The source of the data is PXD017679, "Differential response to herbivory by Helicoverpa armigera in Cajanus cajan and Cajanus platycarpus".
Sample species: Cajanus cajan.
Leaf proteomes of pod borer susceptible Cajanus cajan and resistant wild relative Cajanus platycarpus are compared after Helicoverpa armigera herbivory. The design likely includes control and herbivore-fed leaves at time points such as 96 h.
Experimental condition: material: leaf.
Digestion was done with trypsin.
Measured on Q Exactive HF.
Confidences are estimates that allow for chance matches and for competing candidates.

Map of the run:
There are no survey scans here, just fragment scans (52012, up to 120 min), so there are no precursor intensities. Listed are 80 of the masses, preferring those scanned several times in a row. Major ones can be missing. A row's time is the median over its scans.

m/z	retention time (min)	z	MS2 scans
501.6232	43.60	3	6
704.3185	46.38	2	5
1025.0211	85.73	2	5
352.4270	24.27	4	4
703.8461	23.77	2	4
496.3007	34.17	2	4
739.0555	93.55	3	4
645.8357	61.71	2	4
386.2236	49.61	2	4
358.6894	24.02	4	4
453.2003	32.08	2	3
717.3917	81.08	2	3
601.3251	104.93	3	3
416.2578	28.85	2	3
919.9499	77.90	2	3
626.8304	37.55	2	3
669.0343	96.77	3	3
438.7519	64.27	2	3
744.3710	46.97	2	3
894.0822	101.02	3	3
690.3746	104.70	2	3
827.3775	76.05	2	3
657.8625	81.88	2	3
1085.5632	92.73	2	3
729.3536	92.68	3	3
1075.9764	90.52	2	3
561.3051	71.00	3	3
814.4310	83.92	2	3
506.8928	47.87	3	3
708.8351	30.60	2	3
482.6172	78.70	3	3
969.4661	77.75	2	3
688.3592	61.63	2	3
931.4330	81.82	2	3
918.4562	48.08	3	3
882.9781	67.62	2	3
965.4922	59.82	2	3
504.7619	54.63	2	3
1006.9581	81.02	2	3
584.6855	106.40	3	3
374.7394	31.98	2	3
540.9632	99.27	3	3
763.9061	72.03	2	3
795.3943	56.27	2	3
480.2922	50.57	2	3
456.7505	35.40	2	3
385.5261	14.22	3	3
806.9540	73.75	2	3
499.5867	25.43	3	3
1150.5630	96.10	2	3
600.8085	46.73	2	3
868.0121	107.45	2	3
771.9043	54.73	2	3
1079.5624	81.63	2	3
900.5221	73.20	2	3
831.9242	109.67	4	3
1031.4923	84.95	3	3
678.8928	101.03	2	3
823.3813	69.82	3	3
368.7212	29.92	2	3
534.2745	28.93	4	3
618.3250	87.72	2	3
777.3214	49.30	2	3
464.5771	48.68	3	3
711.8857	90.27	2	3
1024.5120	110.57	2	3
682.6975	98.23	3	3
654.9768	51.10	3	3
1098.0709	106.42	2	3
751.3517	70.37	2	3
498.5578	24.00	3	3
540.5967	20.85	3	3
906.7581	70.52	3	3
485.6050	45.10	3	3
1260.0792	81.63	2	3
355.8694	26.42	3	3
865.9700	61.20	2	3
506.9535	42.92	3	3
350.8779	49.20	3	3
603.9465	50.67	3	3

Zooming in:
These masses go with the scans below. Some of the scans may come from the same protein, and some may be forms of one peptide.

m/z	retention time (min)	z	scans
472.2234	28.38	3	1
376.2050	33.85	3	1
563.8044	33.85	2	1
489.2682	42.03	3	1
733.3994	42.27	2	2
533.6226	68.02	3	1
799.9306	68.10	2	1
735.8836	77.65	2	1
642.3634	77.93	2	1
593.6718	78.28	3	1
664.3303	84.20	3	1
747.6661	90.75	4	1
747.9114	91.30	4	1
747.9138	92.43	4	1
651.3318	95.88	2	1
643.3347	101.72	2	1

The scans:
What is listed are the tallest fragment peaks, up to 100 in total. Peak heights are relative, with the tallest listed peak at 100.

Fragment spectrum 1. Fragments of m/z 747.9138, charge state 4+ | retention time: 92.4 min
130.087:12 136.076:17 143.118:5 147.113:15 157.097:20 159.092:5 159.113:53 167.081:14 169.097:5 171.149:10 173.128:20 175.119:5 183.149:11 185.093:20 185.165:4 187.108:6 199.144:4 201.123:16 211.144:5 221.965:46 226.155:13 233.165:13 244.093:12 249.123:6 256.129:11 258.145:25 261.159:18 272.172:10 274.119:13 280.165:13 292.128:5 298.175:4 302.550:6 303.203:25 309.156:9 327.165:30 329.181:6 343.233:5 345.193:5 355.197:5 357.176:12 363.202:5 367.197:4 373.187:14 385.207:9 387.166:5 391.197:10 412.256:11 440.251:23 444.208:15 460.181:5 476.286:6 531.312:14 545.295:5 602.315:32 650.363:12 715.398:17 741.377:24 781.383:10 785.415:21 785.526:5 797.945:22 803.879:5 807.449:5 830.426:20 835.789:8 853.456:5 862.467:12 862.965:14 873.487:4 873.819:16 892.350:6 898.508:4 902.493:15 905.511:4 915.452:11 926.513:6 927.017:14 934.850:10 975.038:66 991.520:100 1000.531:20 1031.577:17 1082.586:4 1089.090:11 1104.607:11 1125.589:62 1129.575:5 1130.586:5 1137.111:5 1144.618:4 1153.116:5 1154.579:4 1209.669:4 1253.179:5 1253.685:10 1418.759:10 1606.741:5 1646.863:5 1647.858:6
Fragment ions: 975.038 -> y18²⁺, 159.113 -> a2, 303.203 -> y3, 797.945 -> y15²⁺, 1031.577 -> y19²⁺, 147.113 -> y1, 902.493 -> y25³⁺, 444.208 -> int. SLQD, 531.312 -> y5, 862.965 -> y16²⁺ isotope, 280.165 -> int. PSL-H2O, 650.363 -> y18³⁺, 357.176 -> int. LQD, 130.087 -> y1-NH3, 862.467 -> y16²⁺, 1089.090 -> y20²⁺, 934.850 -> y26³⁺, 1253.685 -> y23²⁺ isotope, 385.207 -> int. PSLS, 835.789 -> y23³⁺, 329.181 -> int. SLQ, 926.513 -> y17²⁺, 187.108 -> b2, 355.197 -> int. PKE, 1253.179 -> y23²⁺, 1153.116 -> y21²⁺, 853.456 -> y16-H2O²⁺, 169.097 -> b2-H2O, 1130.586 -> y11 isotope, 1129.575 -> y11, 298.175 -> int. PSL, 1144.618 -> y21-NH3²⁺, 1209.669 -> y22²⁺, 873.487 -> y24³⁺
Sequences that fit:
  SVPSLSLQDIPKEPIRVPTEVGDIN(deam)GVK (prob. 95%)
From: Peptidase M16C associated domain-containing protein (KK1_033364, A0A151RRD0)

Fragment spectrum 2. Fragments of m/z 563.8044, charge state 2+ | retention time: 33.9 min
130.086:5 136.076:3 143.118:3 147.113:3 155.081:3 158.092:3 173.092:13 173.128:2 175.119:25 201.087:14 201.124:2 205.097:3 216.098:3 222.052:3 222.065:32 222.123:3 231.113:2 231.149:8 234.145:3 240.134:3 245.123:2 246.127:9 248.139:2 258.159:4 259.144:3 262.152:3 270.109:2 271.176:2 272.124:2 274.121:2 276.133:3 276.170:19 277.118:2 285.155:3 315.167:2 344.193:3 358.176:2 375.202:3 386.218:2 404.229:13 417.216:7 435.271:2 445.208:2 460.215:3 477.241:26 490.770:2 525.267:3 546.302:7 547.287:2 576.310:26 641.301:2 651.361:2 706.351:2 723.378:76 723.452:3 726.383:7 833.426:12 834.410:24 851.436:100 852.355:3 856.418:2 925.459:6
Fragment ions: 851.436 -> y7, 723.378 -> y6, 477.241 -> y4, 576.310 -> y5, 175.119 -> y1, 834.410 -> y7-NH3, 276.170 -> b2, 404.229 -> b3, 833.426 -> y7-H2O, 417.216 -> y7-H2O²⁺, 258.159 -> b2-H2O, 158.092 -> y1-NH3, 375.202 -> int. QFV, 276.133 -> int. QF, 460.215 -> y4-NH3, 259.144 -> b2-NH3, 216.098 -> int. SQ, 262.152 -> y2, 386.218 -> b3-H2O, 315.167 -> int. VSQ, 706.351 -> y6-NH3, 245.123 -> y2-NH3, 248.139 -> int. QF-CO
Sequences that fit:
  FKQFVSQSR (prob. 99%)
From: Peptidase M16C associated domain-containing protein (KK1_033364, A0A151RRD0)

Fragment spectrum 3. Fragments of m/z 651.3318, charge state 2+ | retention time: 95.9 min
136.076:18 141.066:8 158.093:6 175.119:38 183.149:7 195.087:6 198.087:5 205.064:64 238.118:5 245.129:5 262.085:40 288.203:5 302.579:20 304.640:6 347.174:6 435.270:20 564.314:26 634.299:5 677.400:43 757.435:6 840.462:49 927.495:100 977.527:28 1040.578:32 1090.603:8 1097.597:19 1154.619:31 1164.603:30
Fragment ions: 927.495 -> y7, 205.064 -> b2, 840.462 -> y6, 677.400 -> y5, 262.085 -> b3, 175.119 -> y1, 1040.578 -> y8, 1154.619 -> y10, 564.314 -> y4, 435.270 -> y3, 1097.597 -> y9, 136.076 -> imm. Y, 141.066 -> b2-CH4SO, 158.093 -> y1-NH3, 198.087 -> b3-CH4SO, 288.203 -> y2
Sequences that fit:
  M(ox)GGLSYLEFLR (prob. 99%)
From: Peptidase M16C associated domain-containing protein (KK1_033364, A0A151RRD0)

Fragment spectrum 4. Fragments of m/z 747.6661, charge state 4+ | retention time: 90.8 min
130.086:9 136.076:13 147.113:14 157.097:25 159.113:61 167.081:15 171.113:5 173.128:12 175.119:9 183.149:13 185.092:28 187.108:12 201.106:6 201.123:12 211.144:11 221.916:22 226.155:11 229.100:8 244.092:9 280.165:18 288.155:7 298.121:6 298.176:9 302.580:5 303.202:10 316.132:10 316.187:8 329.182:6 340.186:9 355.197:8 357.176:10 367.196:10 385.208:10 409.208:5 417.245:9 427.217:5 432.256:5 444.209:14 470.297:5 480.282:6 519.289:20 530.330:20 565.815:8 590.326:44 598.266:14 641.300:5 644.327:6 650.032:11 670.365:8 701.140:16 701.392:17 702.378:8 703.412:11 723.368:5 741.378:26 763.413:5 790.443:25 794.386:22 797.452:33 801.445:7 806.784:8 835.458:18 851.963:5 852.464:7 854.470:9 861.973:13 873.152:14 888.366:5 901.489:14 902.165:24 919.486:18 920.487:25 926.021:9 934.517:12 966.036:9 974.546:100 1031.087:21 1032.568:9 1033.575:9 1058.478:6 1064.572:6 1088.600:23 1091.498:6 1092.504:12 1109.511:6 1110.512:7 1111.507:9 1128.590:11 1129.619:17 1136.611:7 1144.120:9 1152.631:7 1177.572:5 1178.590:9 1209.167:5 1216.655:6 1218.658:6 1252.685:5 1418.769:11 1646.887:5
Relative to scan 1, this peptide measures about 0.99 Da lighter. The peaks in common include scan 1's b2, y1 and y3. Moved by the same mass, divided by the ion's charge: that scan's y5 to 530.330, y11 to 1128.590, y15²⁺ to 797.452, y16²⁺ to 861.973, y17²⁺ to 926.021.
Fragment ions: 974.546 -> y18²⁺, 159.113 -> a2, 797.452 -> y15²⁺, 902.165 -> y25³⁺, 1088.600 -> y20²⁺, 1031.087 -> y19²⁺, 530.330 -> y5, 280.165 -> int. PSL-H2O, 835.458 -> y23³⁺, 701.392 -> y26⁴⁺ isotope, 701.140 -> y26⁴⁺, 147.113 -> y1, 444.209 -> int. SLQD, 873.152 -> y24³⁺, 861.973 -> y16²⁺, 187.108 -> b2, 934.517 -> y26³⁺, 650.032 -> y18³⁺, 1128.590 -> y11, 385.208 -> int. PSLS, 303.202 -> y3, 357.176 -> int. LQD, 926.021 -> y17²⁺, 966.036 -> y18-NH3²⁺, 340.186 -> int. EPI, 130.086 -> y1-NH3, 1144.120 -> y21-NH3²⁺, 298.176 -> int. PSL, 417.245 -> y4, 702.378 -> y7, 355.197 -> int. PKE, 1152.631 -> y21²⁺, 801.445 -> y8, 288.155 -> int. SLS, 329.182 -> int. SLQ, 1252.685 -> y23²⁺, 1209.167 -> y22²⁺, 427.217 -> int. VPTE
Sequences that fit:
  SVPSLSLQDIPKEPIRVPTEVGDINGVK (prob. 99%)
From: Peptidase M16C associated domain-containing protein (KK1_033364, A0A151RRD0)

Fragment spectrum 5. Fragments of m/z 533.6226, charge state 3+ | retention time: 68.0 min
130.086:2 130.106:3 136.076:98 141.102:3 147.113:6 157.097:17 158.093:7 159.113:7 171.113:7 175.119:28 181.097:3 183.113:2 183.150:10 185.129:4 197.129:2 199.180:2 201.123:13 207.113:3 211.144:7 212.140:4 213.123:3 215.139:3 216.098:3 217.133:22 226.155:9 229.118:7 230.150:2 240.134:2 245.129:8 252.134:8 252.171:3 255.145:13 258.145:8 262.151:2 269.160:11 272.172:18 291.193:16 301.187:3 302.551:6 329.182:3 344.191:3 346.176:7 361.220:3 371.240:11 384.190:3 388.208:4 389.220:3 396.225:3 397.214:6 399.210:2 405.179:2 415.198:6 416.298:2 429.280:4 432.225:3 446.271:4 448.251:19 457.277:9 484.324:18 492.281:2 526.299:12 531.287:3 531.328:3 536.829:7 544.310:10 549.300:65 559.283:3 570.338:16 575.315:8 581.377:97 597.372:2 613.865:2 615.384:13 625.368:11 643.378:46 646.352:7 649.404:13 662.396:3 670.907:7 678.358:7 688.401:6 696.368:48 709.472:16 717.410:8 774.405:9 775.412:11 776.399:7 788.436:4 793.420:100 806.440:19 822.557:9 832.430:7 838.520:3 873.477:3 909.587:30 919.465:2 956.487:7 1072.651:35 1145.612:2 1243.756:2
Fragment ions: 793.420 -> y7, 136.076 -> imm. Y, 549.300 -> y5, 696.368 -> y6, 643.378 -> b7, 175.119 -> y1, 217.133 -> int. PF-CO, 806.440 -> b8, 448.251 -> y4, 201.123 -> int. IS, 615.384 -> a7, 526.299 -> b6-H2O, 775.412 -> y7-H2O, 269.160 -> b3-H2O, 625.368 -> b7-H2O, 544.310 -> b6, 457.277 -> b5, 258.145 -> int. GIS, 245.129 -> int. PF, 678.358 -> y6-H2O, 158.093 -> y1-NH3, 776.399 -> y7-NH3, 346.176 -> int. PFT, 171.113 -> int. GI, 956.487 -> y8, 397.214 -> y7²⁺, 388.208 -> y7-H2O²⁺, 429.280 -> a5, 212.140 -> b2-H2O, 788.436 -> b8-H2O, 344.191 -> b4, 531.287 -> y5-H2O, 329.182 -> int. TGGI, 361.220 -> y3, 213.123 -> b2-NH3, 216.098 -> int. TGG, 240.134 -> int. GIS-H2O, 183.113 -> int. IS-H2O, 230.150 -> b2
Sequences that fit:
  KTGGISVYPFTSSVR (prob. 99%)
From: Peptidase M16C associated domain-containing protein (KK1_033364, A0A151RRD0)
Probably co-isolated: KGMSQLELEDEVQDDLKR (4+, m/z 534.02): 416.298 -> y3, 531.328 -> y4, 646.352 -> y5, 873.477 -> y7

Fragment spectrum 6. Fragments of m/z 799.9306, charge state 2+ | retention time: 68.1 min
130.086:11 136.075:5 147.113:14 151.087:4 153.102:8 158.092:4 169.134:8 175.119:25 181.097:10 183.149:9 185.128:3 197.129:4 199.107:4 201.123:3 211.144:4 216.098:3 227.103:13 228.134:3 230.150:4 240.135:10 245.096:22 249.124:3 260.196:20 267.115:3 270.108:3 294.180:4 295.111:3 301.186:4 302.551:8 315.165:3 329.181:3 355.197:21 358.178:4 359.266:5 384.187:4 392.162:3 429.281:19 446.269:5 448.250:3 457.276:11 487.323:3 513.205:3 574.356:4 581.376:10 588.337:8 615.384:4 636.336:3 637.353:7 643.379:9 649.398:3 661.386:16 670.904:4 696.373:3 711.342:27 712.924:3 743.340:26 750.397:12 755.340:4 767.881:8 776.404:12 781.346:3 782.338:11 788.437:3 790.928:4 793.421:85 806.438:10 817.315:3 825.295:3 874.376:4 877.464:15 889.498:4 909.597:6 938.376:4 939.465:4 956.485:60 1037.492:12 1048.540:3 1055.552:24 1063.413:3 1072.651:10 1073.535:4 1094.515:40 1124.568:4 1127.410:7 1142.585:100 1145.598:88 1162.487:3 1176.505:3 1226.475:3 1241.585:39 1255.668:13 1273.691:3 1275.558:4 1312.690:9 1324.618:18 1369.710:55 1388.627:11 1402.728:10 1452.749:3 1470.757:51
The same neutral mass as scan 5, at another charge and at about the same time. Recurring here: that scan's b5, b7, b8, y1, y4, y6, y7 and y8.
Fragment ions: 1142.585 -> y10, 793.421 -> y7, 956.485 -> y8, 1369.710 -> y13, 1470.757 -> y14, 175.119 -> y1, 1055.552 -> y9, 429.281 -> a5, 1255.668 -> y11, 457.276 -> b5, 806.438 -> b8, 1312.690 -> y12, 643.379 -> b7, 136.075 -> imm. Y, 790.928 -> prec-H2O²⁺, 939.465 -> y8-NH3, 615.384 -> a7, 1124.568 -> y10-H2O, 230.150 -> b2, 158.092 -> y1-NH3, 201.123 -> int. IS, 228.134 -> int. GGI, 1452.749 -> y14-H2O, 448.250 -> y4, 249.124 -> int. FT, 315.165 -> int. GGIS, 788.437 -> b8-H2O, 696.373 -> y6, 216.098 -> int. TGG, 329.181 -> int. TGGI
Sequences that fit:
  KTGGISVYPFTSSVR (prob. 99%)
From: Peptidase M16C associated domain-containing protein (KK1_033364, A0A151RRD0)
Probably co-isolated: LPM(ox)FGC(cam)TDSSQVLK (2+, m/z 799.88): 147.113 -> y1, 211.144 -> b2, 260.196 -> y2, 358.178 -> b3, 359.266 -> y3, 487.323 -> y4, 574.356 -> y5, 661.386 -> y6, 877.464 -> y8, 938.376 -> b8, 1037.492 -> y9, 1094.515 -> y10, 1241.585 -> y11, 1388.627 -> y12

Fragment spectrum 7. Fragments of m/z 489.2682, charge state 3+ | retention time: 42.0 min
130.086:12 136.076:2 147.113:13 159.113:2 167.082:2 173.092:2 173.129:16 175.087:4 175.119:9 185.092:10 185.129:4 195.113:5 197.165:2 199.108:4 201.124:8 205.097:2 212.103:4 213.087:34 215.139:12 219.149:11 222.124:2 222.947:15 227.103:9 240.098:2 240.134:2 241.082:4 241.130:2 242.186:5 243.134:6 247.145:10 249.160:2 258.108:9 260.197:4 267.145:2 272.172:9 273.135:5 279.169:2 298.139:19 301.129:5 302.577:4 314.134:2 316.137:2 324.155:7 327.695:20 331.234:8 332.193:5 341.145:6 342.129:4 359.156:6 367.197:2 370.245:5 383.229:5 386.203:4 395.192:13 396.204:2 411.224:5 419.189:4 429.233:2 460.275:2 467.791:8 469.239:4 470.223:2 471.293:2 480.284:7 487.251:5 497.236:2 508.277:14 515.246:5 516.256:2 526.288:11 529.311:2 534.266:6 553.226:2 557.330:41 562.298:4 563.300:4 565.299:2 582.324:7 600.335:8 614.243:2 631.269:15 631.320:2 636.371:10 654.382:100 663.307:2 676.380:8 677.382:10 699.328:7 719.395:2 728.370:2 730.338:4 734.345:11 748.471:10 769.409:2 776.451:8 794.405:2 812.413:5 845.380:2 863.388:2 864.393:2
Fragment ions: 654.382 -> y6, 557.330 -> y5, 327.695 -> y6²⁺, 298.139 -> int. PEA, 508.277 -> int. PPEAL, 395.192 -> int. PPEA, 147.113 -> y1, 130.086 -> y1-NH3, 636.371 -> y6-H2O, 331.234 -> y3, 600.335 -> b5, 582.324 -> b5-H2O, 324.155 -> int. PPE, 359.156 -> int. QET, 341.145 -> int. QET-H2O, 812.413 -> b7, 242.186 -> b2, 487.251 -> int. KQET, 411.224 -> int. PEAL, 370.245 -> b3, 260.197 -> y2, 386.203 -> int. KQE, 460.275 -> y4, 314.134 -> int. TPD, 769.409 -> y7, 279.169 -> y5²⁺, 794.405 -> b7-H2O
Sequences that fit:
  LKQETPDPPEALK (prob. 99%)
From: Peptidase M16C associated domain-containing protein (KK1_033364, A0A151RRD0)

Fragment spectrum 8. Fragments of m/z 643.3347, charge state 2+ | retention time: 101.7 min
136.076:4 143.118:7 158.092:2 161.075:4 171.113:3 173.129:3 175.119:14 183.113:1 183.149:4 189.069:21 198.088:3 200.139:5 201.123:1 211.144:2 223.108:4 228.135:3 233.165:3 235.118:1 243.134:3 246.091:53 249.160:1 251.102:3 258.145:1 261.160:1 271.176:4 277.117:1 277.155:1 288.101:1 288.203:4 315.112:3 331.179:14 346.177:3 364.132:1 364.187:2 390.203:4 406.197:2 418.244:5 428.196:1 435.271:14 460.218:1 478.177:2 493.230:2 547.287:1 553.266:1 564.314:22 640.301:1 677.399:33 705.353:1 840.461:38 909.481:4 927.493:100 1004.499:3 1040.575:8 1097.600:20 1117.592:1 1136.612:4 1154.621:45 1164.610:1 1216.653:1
Relative to scan 3, the neutral mass is about 15.99 Da lighter. Shared peaks include that scan's y3, y4, y5, y6, y7, y8, y9 and y10. Shifted by that mass: that scan's b2 to 189.069, b3 to 246.091.
Fragment ions: 927.493 -> y7, 246.091 -> b3, 1154.621 -> y10, 840.461 -> y6, 677.399 -> y5, 564.314 -> y4, 189.069 -> b2, 1097.600 -> y9, 435.271 -> y3, 175.119 -> y1, 1040.575 -> y8, 143.118 -> int. GL-CO, 418.244 -> y3-NH3, 271.176 -> y2-NH3, 223.108 -> int. SY-CO, 288.203 -> y2, 161.075 -> a2, 1136.612 -> y10-H2O, 909.481 -> y7-H2O, 136.076 -> imm. Y, 390.203 -> int. LEF, 173.129 -> int. LS-CO, 228.135 -> int. GGL, 243.134 -> int. LE, 251.102 -> int. SY, 171.113 -> int. GL, 233.165 -> int. FL-CO, 346.177 -> int. LSY-H2O, 158.092 -> y1-NH3, 364.187 -> int. LSY, 406.197 -> int. YLE, 493.230 -> int. SYLE, 201.123 -> int. LS, 258.145 -> int. GLS, 277.117 -> int. EF, 553.266 -> int. YLEF, 183.113 -> int. LS-H2O, 428.196 -> b5-H2O, 547.287 -> y4-NH3, 249.160 -> int. YL-CO, 277.155 -> int. YL, 261.160 -> int. FL
Sequences that fit:
  MGGLSYLEFLR (prob. 99%)
From: Peptidase M16C associated domain-containing protein (KK1_033364, A0A151RRD0)

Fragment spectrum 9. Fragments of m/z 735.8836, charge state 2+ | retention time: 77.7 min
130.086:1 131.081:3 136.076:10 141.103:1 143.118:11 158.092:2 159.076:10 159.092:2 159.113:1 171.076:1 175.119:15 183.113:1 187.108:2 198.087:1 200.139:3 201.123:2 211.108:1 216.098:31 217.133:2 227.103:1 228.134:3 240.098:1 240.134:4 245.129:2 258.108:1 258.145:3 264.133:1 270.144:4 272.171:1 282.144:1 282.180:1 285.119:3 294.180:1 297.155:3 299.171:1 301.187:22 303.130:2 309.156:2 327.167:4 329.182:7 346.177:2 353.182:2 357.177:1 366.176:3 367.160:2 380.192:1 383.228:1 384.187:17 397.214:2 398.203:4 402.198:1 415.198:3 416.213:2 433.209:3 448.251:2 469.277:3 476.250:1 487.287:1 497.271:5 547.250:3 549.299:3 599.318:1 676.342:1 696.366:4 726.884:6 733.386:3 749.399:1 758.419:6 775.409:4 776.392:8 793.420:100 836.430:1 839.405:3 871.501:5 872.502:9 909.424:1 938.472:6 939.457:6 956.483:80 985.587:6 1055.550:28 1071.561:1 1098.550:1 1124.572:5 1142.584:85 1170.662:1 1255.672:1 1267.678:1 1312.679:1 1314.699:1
Compared with scan 5, this peptide measures about 128.09 Da lighter. Recurring here: that scan's y1, y4, y5, y6, y7, y7²⁺ and y8. Shifted by that mass: scan 5's b4 to 216.098 (b3 here), b5 to 329.182 (b4 here), b6 to 416.213 (b5 here).
Fragment ions: 793.420 -> y7, 1142.584 -> y10, 956.483 -> y8, 216.098 -> b3, 1055.550 -> y9, 301.187 -> a4, 175.119 -> y1, 136.076 -> imm. Y, 159.076 -> b2, 776.392 -> y7-NH3, 329.182 -> b4, 938.472 -> y8-H2O, 726.884 -> prec-H2O²⁺, 939.457 -> y8-NH3, 1124.572 -> y10-H2O, 497.271 -> b6-H2O, 696.366 -> y6, 398.203 -> b5-H2O, 240.134 -> int. GIS-H2O, 433.209 -> int. PFTS, 549.299 -> y5, 258.145 -> int. GIS, 228.134 -> int. GGI, 131.081 -> a2, 158.092 -> y1-NH3, 346.177 -> int. PFT, 187.108 -> int. SV, 448.251 -> y4, 201.123 -> int. IS, 217.133 -> int. PF-CO, 245.129 -> int. PF, 416.213 -> b5, 397.214 -> y7²⁺, 198.087 -> b3-H2O, 1312.679 -> y12, 183.113 -> int. IS-H2O, 159.113 -> int. SV-CO, 1255.672 -> y11
Sequences that fit:
  TGGISVYPFTSSVR (prob. 99%)
From: Peptidase M16C associated domain-containing protein (KK1_033364, A0A151RRD0)

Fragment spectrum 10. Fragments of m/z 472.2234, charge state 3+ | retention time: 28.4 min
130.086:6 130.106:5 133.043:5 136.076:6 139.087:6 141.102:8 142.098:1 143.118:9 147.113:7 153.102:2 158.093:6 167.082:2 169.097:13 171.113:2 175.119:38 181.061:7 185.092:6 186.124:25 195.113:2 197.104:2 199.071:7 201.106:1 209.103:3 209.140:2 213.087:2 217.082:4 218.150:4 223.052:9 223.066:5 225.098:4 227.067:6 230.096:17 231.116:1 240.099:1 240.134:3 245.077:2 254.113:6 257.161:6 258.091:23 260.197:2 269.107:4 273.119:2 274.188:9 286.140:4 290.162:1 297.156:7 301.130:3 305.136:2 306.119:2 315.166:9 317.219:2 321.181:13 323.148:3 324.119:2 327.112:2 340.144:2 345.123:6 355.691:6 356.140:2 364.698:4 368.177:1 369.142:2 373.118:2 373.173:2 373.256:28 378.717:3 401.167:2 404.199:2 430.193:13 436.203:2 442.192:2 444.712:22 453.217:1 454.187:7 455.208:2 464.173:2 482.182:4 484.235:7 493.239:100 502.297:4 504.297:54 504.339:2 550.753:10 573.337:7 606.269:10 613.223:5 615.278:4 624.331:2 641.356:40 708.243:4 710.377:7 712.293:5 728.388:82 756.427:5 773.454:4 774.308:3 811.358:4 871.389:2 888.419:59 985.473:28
Fragment ions: 493.239 -> y8²⁺, 728.388 -> y6, 888.419 -> y7, 504.297 -> y4, 641.356 -> y5, 175.119 -> y1, 985.473 -> y8, 373.256 -> y3, 186.124 -> b2, 258.091 -> int. PC(cam), 444.712 -> y7²⁺, 230.096 -> int. PC(cam)-CO, 321.181 -> y5²⁺, 430.193 -> b4, 169.097 -> b2-NH3, 606.269 -> y10-H2O²⁺, 550.753 -> y9²⁺, 274.188 -> y2, 315.166 -> b3, 484.235 -> y8-H2O²⁺, 297.156 -> b3-H2O, 710.377 -> y6-H2O, 355.691 -> y6-H2O²⁺, 257.161 -> y2-NH3, 185.092 -> int. DP-CO, 158.093 -> y1-NH3, 345.123 -> int. PC(cam)S, 227.067 -> int. ED-H2O, 712.293 -> int. PC(cam)SHMV, 133.043 -> imm. C(cam), 613.223 -> int. PC(cam)SHM, 615.278 -> y10²⁺, 225.098 -> int. SH, 217.082 -> int. ED-CO, 482.182 -> int. PC(cam)SH, 364.698 -> y6²⁺, 269.107 -> int. HM, 774.308 -> b7, 356.140 -> int. SHM, 213.087 -> int. DP, 245.077 -> int. ED, 373.118 -> int. DPC(cam), 455.208 -> int. SHMV, 373.173 -> int. KED, 197.104 -> int. SH-CO, 871.389 -> y7-NH3, 436.203 -> y7-NH3²⁺, 624.331 -> y5-NH3, 327.112 -> int. PC(cam)S-H2O, 368.177 -> int. HMV, 231.116 -> int. MV, 453.217 -> y11³⁺
Sequences that fit:
  GKEDPC(cam)SHMVVR (prob. 99%)
From: Peptidase M16C associated domain-containing protein (KK1_033364, A0A151RRD0)

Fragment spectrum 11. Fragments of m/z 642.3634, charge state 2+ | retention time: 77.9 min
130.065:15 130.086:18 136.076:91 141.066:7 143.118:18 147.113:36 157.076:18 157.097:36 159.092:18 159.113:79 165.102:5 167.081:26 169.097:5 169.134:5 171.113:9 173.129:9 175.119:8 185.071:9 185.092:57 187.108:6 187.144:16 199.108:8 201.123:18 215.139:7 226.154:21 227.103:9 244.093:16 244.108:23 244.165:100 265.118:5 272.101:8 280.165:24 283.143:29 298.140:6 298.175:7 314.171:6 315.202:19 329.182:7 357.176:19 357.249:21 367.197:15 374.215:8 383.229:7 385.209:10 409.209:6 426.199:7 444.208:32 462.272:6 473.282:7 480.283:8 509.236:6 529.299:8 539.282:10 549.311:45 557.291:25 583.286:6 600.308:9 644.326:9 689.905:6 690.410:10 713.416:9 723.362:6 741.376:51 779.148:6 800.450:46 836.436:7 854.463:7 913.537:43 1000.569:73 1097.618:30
Fragment ions: 244.165 -> y2, 159.113 -> a2, 1000.569 -> y9, 800.450 -> y7, 549.311 -> y10²⁺, 913.537 -> y8, 147.113 -> y1, 444.208 -> int. SLQD, 1097.618 -> y10, 280.165 -> int. PSL-H2O, 226.154 -> y2-H2O, 357.249 -> y3, 357.176 -> int. LQD, 130.086 -> y1-NH3, 385.209 -> int. PSLS, 713.416 -> y6, 329.182 -> int. SLQ, 298.175 -> int. PSL, 187.108 -> b2, 169.097 -> b2-H2O
Sequences that fit:
  SVPSLSLQDIPK (prob. 99%)
From: Peptidase M16C associated domain-containing protein (KK1_033364, A0A151RRD0)

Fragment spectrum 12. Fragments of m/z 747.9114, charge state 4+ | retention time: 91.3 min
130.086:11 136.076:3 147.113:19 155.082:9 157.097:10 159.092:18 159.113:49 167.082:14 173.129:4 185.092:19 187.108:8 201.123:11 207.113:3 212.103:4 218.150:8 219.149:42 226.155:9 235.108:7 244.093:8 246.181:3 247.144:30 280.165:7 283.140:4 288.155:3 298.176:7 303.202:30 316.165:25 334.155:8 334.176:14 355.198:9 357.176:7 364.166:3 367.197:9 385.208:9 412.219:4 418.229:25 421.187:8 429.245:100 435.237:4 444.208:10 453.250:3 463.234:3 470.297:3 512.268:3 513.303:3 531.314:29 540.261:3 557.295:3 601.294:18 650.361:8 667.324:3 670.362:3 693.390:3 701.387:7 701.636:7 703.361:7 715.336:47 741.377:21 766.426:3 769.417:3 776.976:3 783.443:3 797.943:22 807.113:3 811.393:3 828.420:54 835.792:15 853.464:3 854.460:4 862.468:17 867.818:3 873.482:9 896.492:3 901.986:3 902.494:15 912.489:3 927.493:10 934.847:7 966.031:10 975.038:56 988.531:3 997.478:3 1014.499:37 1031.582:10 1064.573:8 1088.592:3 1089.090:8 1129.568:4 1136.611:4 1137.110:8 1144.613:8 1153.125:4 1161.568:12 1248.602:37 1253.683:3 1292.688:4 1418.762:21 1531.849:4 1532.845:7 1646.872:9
The same precursor as scan 1. Recurring here: that scan's y18³⁺, y19²⁺, y20²⁺, y21²⁺, y23³⁺, y24³⁺, y25³⁺ and y26³⁺.
Fragment ions: 975.038 -> y18²⁺, 159.113 -> a2, 303.202 -> y3, 531.314 -> y5, 418.229 -> y4, 797.943 -> y15²⁺, 147.113 -> y1, 862.468 -> y16²⁺, 902.494 -> y25³⁺, 835.792 -> y23³⁺, 130.086 -> y1-NH3, 1031.582 -> y19²⁺, 966.031 -> y18-H2O²⁺, 444.208 -> int. SLQD, 873.482 -> y24³⁺, 355.198 -> int. PKE, 385.208 -> int. PSLS, 187.108 -> b2, 1089.090 -> y20²⁺, 650.361 -> y18³⁺, 1144.613 -> y21-NH3²⁺, 703.361 -> y7, 280.165 -> int. PSL-H2O, 357.176 -> int. LQD, 934.847 -> y26³⁺, 298.176 -> int. PSL, 701.387 -> y26⁴⁺, 701.636 -> y26⁴⁺ isotope, 1129.568 -> y11, 1153.125 -> y21²⁺, 853.464 -> y16-H2O²⁺, 288.155 -> int. SLS, 246.181 -> y2
Sequences that fit:
  SVPSLSLQDIPKEPIRVPTEVGDIN(deam)GVK (prob. 99%)
From: Peptidase M16C associated domain-containing protein (KK1_033364, A0A151RRD0)

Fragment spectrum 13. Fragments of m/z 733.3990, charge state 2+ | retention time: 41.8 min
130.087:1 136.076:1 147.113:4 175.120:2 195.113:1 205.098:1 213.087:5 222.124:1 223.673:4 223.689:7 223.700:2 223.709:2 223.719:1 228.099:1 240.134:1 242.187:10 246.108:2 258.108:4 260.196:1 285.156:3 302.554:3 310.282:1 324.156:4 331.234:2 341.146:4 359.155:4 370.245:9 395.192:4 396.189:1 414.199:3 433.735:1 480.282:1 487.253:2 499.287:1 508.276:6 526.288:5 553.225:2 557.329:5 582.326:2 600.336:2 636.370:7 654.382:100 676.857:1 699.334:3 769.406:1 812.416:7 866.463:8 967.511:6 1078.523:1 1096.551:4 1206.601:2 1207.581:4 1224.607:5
The same neutral mass as scan 7, in a different charge state and at about the same time. Recurring here: scan 7's b5, b7, y1, y2, y3, y5, y6 and y7.
Fragment ions: 654.382 -> y6, 242.187 -> b2, 370.245 -> b3, 866.463 -> y8, 636.370 -> y6-H2O, 812.416 -> b7, 508.276 -> int. PPEAL, 967.511 -> y9, 557.329 -> y5, 213.087 -> int. PD, 1224.607 -> y11, 147.113 -> y1, 1096.551 -> y10, 258.108 -> int. QE, 395.192 -> int. PPEA, 359.155 -> int. QET, 1207.581 -> y11-NH3, 324.156 -> int. PPE, 341.146 -> int. QET-H2O, 582.326 -> b5-H2O, 487.253 -> int. KQET, 1206.601 -> b11, 331.234 -> y3, 600.336 -> b5, 130.087 -> y1-NH3, 676.857 -> y12²⁺, 195.113 -> int. PP, 260.196 -> y2, 769.406 -> y7, 499.287 -> b4, 433.735 -> y8²⁺
Sequences that fit:
  LKQETPDPPEALK (prob. 99%)
From: Peptidase M16C associated domain-containing protein (KK1_033364, A0A151RRD0)

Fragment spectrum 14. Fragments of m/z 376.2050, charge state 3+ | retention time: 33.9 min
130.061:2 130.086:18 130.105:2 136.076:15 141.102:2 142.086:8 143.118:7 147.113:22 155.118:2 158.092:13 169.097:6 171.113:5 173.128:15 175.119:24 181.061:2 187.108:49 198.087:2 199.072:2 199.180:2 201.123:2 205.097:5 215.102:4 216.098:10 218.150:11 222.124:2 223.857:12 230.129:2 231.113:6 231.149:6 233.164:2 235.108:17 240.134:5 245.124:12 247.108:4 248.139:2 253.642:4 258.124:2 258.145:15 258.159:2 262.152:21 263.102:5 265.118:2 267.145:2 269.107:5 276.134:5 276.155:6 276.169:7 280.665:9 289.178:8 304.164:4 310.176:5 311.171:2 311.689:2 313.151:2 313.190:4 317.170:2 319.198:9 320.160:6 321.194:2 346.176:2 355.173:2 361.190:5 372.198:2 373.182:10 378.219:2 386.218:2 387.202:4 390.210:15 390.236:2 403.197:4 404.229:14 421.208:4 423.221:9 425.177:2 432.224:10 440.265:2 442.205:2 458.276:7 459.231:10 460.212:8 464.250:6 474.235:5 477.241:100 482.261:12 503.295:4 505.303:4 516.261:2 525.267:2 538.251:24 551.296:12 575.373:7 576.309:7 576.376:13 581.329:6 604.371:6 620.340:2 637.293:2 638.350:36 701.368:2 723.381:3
Same neutral mass as scan 2, at another charge and at about the same time. Shared peaks include scan 2's b2, b3, y1, y2, y4, y5 and y6.
Fragment ions: 477.241 -> y4, 175.119 -> y1, 262.152 -> y2, 390.210 -> y3, 404.229 -> b3, 158.092 -> y1-NH3, 245.124 -> y2-NH3, 551.296 -> b4, 373.182 -> y3-NH3, 459.231 -> y4-H2O, 460.212 -> y4-NH3, 276.169 -> b2, 576.309 -> y5, 276.155 -> b4²⁺, 503.295 -> int. KQFV, 387.202 -> b3-NH3, 723.381 -> y6, 258.159 -> b2-H2O, 267.145 -> b4-H2O²⁺, 317.170 -> b5-NH3²⁺, 372.198 -> y3-H2O, 386.218 -> b3-H2O
Sequences that fit:
  FKQFVSQSR (prob. 99%)
From: Peptidase M16C associated domain-containing protein (KK1_033364, A0A151RRD0)

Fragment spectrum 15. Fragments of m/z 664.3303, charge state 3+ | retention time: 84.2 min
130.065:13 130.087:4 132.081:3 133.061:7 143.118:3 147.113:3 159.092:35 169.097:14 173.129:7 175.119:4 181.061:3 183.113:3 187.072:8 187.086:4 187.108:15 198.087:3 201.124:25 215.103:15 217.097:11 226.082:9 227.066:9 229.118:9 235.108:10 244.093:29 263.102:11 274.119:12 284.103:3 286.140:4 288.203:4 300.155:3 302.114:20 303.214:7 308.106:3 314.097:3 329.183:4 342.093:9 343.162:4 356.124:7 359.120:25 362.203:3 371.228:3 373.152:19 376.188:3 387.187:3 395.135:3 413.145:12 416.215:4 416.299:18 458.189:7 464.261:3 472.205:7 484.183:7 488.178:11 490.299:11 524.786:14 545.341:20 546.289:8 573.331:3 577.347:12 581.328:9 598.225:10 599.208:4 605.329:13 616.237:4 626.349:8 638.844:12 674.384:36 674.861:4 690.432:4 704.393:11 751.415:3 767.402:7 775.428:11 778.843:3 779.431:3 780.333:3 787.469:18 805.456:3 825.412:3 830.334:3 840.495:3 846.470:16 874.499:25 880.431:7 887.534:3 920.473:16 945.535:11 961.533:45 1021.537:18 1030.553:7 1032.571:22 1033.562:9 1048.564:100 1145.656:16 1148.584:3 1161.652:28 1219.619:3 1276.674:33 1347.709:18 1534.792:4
Fragment ions: 1048.564 -> y9, 961.533 -> y8, 674.384 -> y5, 159.092 -> imm. W, 1276.674 -> y11, 244.093 -> int. DQ, 1161.652 -> y10, 874.499 -> y7, 359.120 -> int. DQD, 201.124 -> int. IS, 545.341 -> y4, 302.114 -> int. DW, 373.152 -> int. DWA, 416.299 -> y3, 787.469 -> y6, 1347.709 -> y12, 215.103 -> b2, 187.108 -> a2, 524.786 -> y9²⁺, 274.119 -> int. DW-CO, 638.844 -> y11²⁺, 488.178 -> int. DWAD, 581.328 -> y10²⁺, 229.118 -> int. DI, 187.072 -> int. AD, 767.402 -> y13²⁺, 173.129 -> int. IS-CO, 1030.553 -> y9-H2O, 458.189 -> b4, 880.431 -> y15-NH3²⁺, 303.214 -> y2, 329.183 -> y5-NH3²⁺, 343.162 -> b3, 130.087 -> y1-NH3, 147.113 -> y1, 300.155 -> int. ADI, 183.113 -> int. IS-H2O, 830.334 -> b7, 387.187 -> int. ADIS
Sequences that fit:
  VDQDWADISSSLEEIRK (prob. 99%)
From: Peptidase M16C associated domain-containing protein (KK1_033364, A0A151RRD0)

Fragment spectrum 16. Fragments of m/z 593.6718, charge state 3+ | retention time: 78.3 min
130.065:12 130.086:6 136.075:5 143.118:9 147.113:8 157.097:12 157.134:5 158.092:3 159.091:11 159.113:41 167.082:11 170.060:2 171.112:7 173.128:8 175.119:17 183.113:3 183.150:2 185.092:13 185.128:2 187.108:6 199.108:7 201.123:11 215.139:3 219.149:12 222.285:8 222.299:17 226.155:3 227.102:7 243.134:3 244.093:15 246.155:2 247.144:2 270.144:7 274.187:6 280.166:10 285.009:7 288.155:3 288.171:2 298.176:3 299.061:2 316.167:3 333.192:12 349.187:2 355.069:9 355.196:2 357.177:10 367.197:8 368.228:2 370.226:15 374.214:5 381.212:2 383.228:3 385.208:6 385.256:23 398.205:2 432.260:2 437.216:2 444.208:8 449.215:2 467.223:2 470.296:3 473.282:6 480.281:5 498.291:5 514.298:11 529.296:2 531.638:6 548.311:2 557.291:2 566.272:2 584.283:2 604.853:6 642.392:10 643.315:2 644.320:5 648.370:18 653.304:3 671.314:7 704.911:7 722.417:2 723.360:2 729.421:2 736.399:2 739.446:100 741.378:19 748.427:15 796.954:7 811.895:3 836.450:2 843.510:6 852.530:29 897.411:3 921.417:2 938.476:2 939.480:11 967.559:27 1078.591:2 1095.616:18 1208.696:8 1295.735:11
Compared with scan 11, the neutral mass is about 495.28 Da heavier. The peaks in common include that scan's b2. Moved by the same mass: scan 11's y1 to 642.392 (y5 here), y2 to 739.446 (y6 here), y3 to 852.530 (y7 here), y6 to 1208.696 (y10 here), y7 to 1295.735 (y11 here).
Fragment ions: 739.446 -> y6, 159.113 -> a2, 852.530 -> y7, 967.559 -> y8, 385.256 -> y3, 1095.616 -> y9, 648.370 -> y11²⁺, 175.119 -> y1, 748.427 -> y13²⁺, 370.226 -> y6²⁺, 244.093 -> int. QD, 185.092 -> int. PS, 157.097 -> int. PS-CO, 514.298 -> y4, 167.082 -> int. PS-H2O, 1295.735 -> y11, 201.123 -> int. SL, 642.392 -> y5, 357.177 -> int. LQD, 280.166 -> int. PSL-H2O, 173.128 -> int. SL-CO, 1208.696 -> y10, 444.208 -> int. SLQD, 227.102 -> int. EP, 199.108 -> int. EP-CO, 796.954 -> y14²⁺, 270.144 -> int. SLS-H2O, 704.911 -> y12²⁺, 604.853 -> y10²⁺, 385.208 -> int. PSLS, 187.108 -> b2, 531.638 -> y14³⁺, 498.291 -> int. PSLSL, 226.155 -> int. PK, 288.155 -> int. SLS, 298.176 -> int. PSL, 158.092 -> y1-NH3, 183.113 -> int. SL-H2O, 1078.591 -> y9-NH3, 722.417 -> y6-NH3, 355.196 -> int. PKE, 368.228 -> y3-NH3, 548.311 -> y9²⁺
Sequences that fit:
  SVPSLSLQDIPKEPIR (prob. 99%)
From: Peptidase M16C associated domain-containing protein (KK1_033364, A0A151RRD0)

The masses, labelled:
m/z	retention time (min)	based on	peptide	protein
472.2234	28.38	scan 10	GKEDPC(cam)SHMVVR	Peptidase M16C associated domain-containing protein (A0A151RRD0)
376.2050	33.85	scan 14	FKQFVSQSR	Peptidase M16C associated domain-containing protein (A0A151RRD0)
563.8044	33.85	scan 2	FKQFVSQSR	Peptidase M16C associated domain-containing protein (A0A151RRD0)
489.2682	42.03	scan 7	LKQETPDPPEALK	Peptidase M16C associated domain-containing protein (A0A151RRD0)
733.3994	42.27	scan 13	LKQETPDPPEALK	Peptidase M16C associated domain-containing protein (A0A151RRD0)
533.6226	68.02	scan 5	KTGGISVYPFTSSVR	Peptidase M16C associated domain-containing protein (A0A151RRD0)
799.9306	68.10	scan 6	KTGGISVYPFTSSVR	Peptidase M16C associated domain-containing protein (A0A151RRD0)
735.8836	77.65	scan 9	TGGISVYPFTSSVR	Peptidase M16C associated domain-containing protein (A0A151RRD0)
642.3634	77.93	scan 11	SVPSLSLQDIPK	Peptidase M16C associated domain-containing protein (A0A151RRD0)
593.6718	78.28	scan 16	SVPSLSLQDIPKEPIR	Peptidase M16C associated domain-containing protein (A0A151RRD0)
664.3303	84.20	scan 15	VDQDWADISSSLEEIRK	Peptidase M16C associated domain-containing protein (A0A151RRD0)
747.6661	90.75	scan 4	SVPSLSLQDIPKEPIRVPTEVGDINGVK	Peptidase M16C associated domain-containing protein (A0A151RRD0)
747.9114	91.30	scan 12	SVPSLSLQDIPKEPIRVPTEVGDIN(deam)GVK	Peptidase M16C associated domain-containing protein (A0A151RRD0)
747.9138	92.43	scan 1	SVPSLSLQDIPKEPIRVPTEVGDIN(deam)GVK	Peptidase M16C associated domain-containing protein (A0A151RRD0)
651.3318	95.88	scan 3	M(ox)GGLSYLEFLR	Peptidase M16C associated domain-containing protein (A0A151RRD0)
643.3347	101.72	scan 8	MGGLSYLEFLR	Peptidase M16C associated domain-containing protein (A0A151RRD0)

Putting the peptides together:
- Scans 1, 2, 3, 4, 5, 6, 7, 8, 9, 10, 11, 12, 13, 14, 15 and 16: 10 peptides of Peptidase M16C associated domain-containing protein (KK1_033364, A0A151RRD0). These scans cover residues 619-659, 717-743, 773-781, 814-824 and 830-846 of its 1091 residues.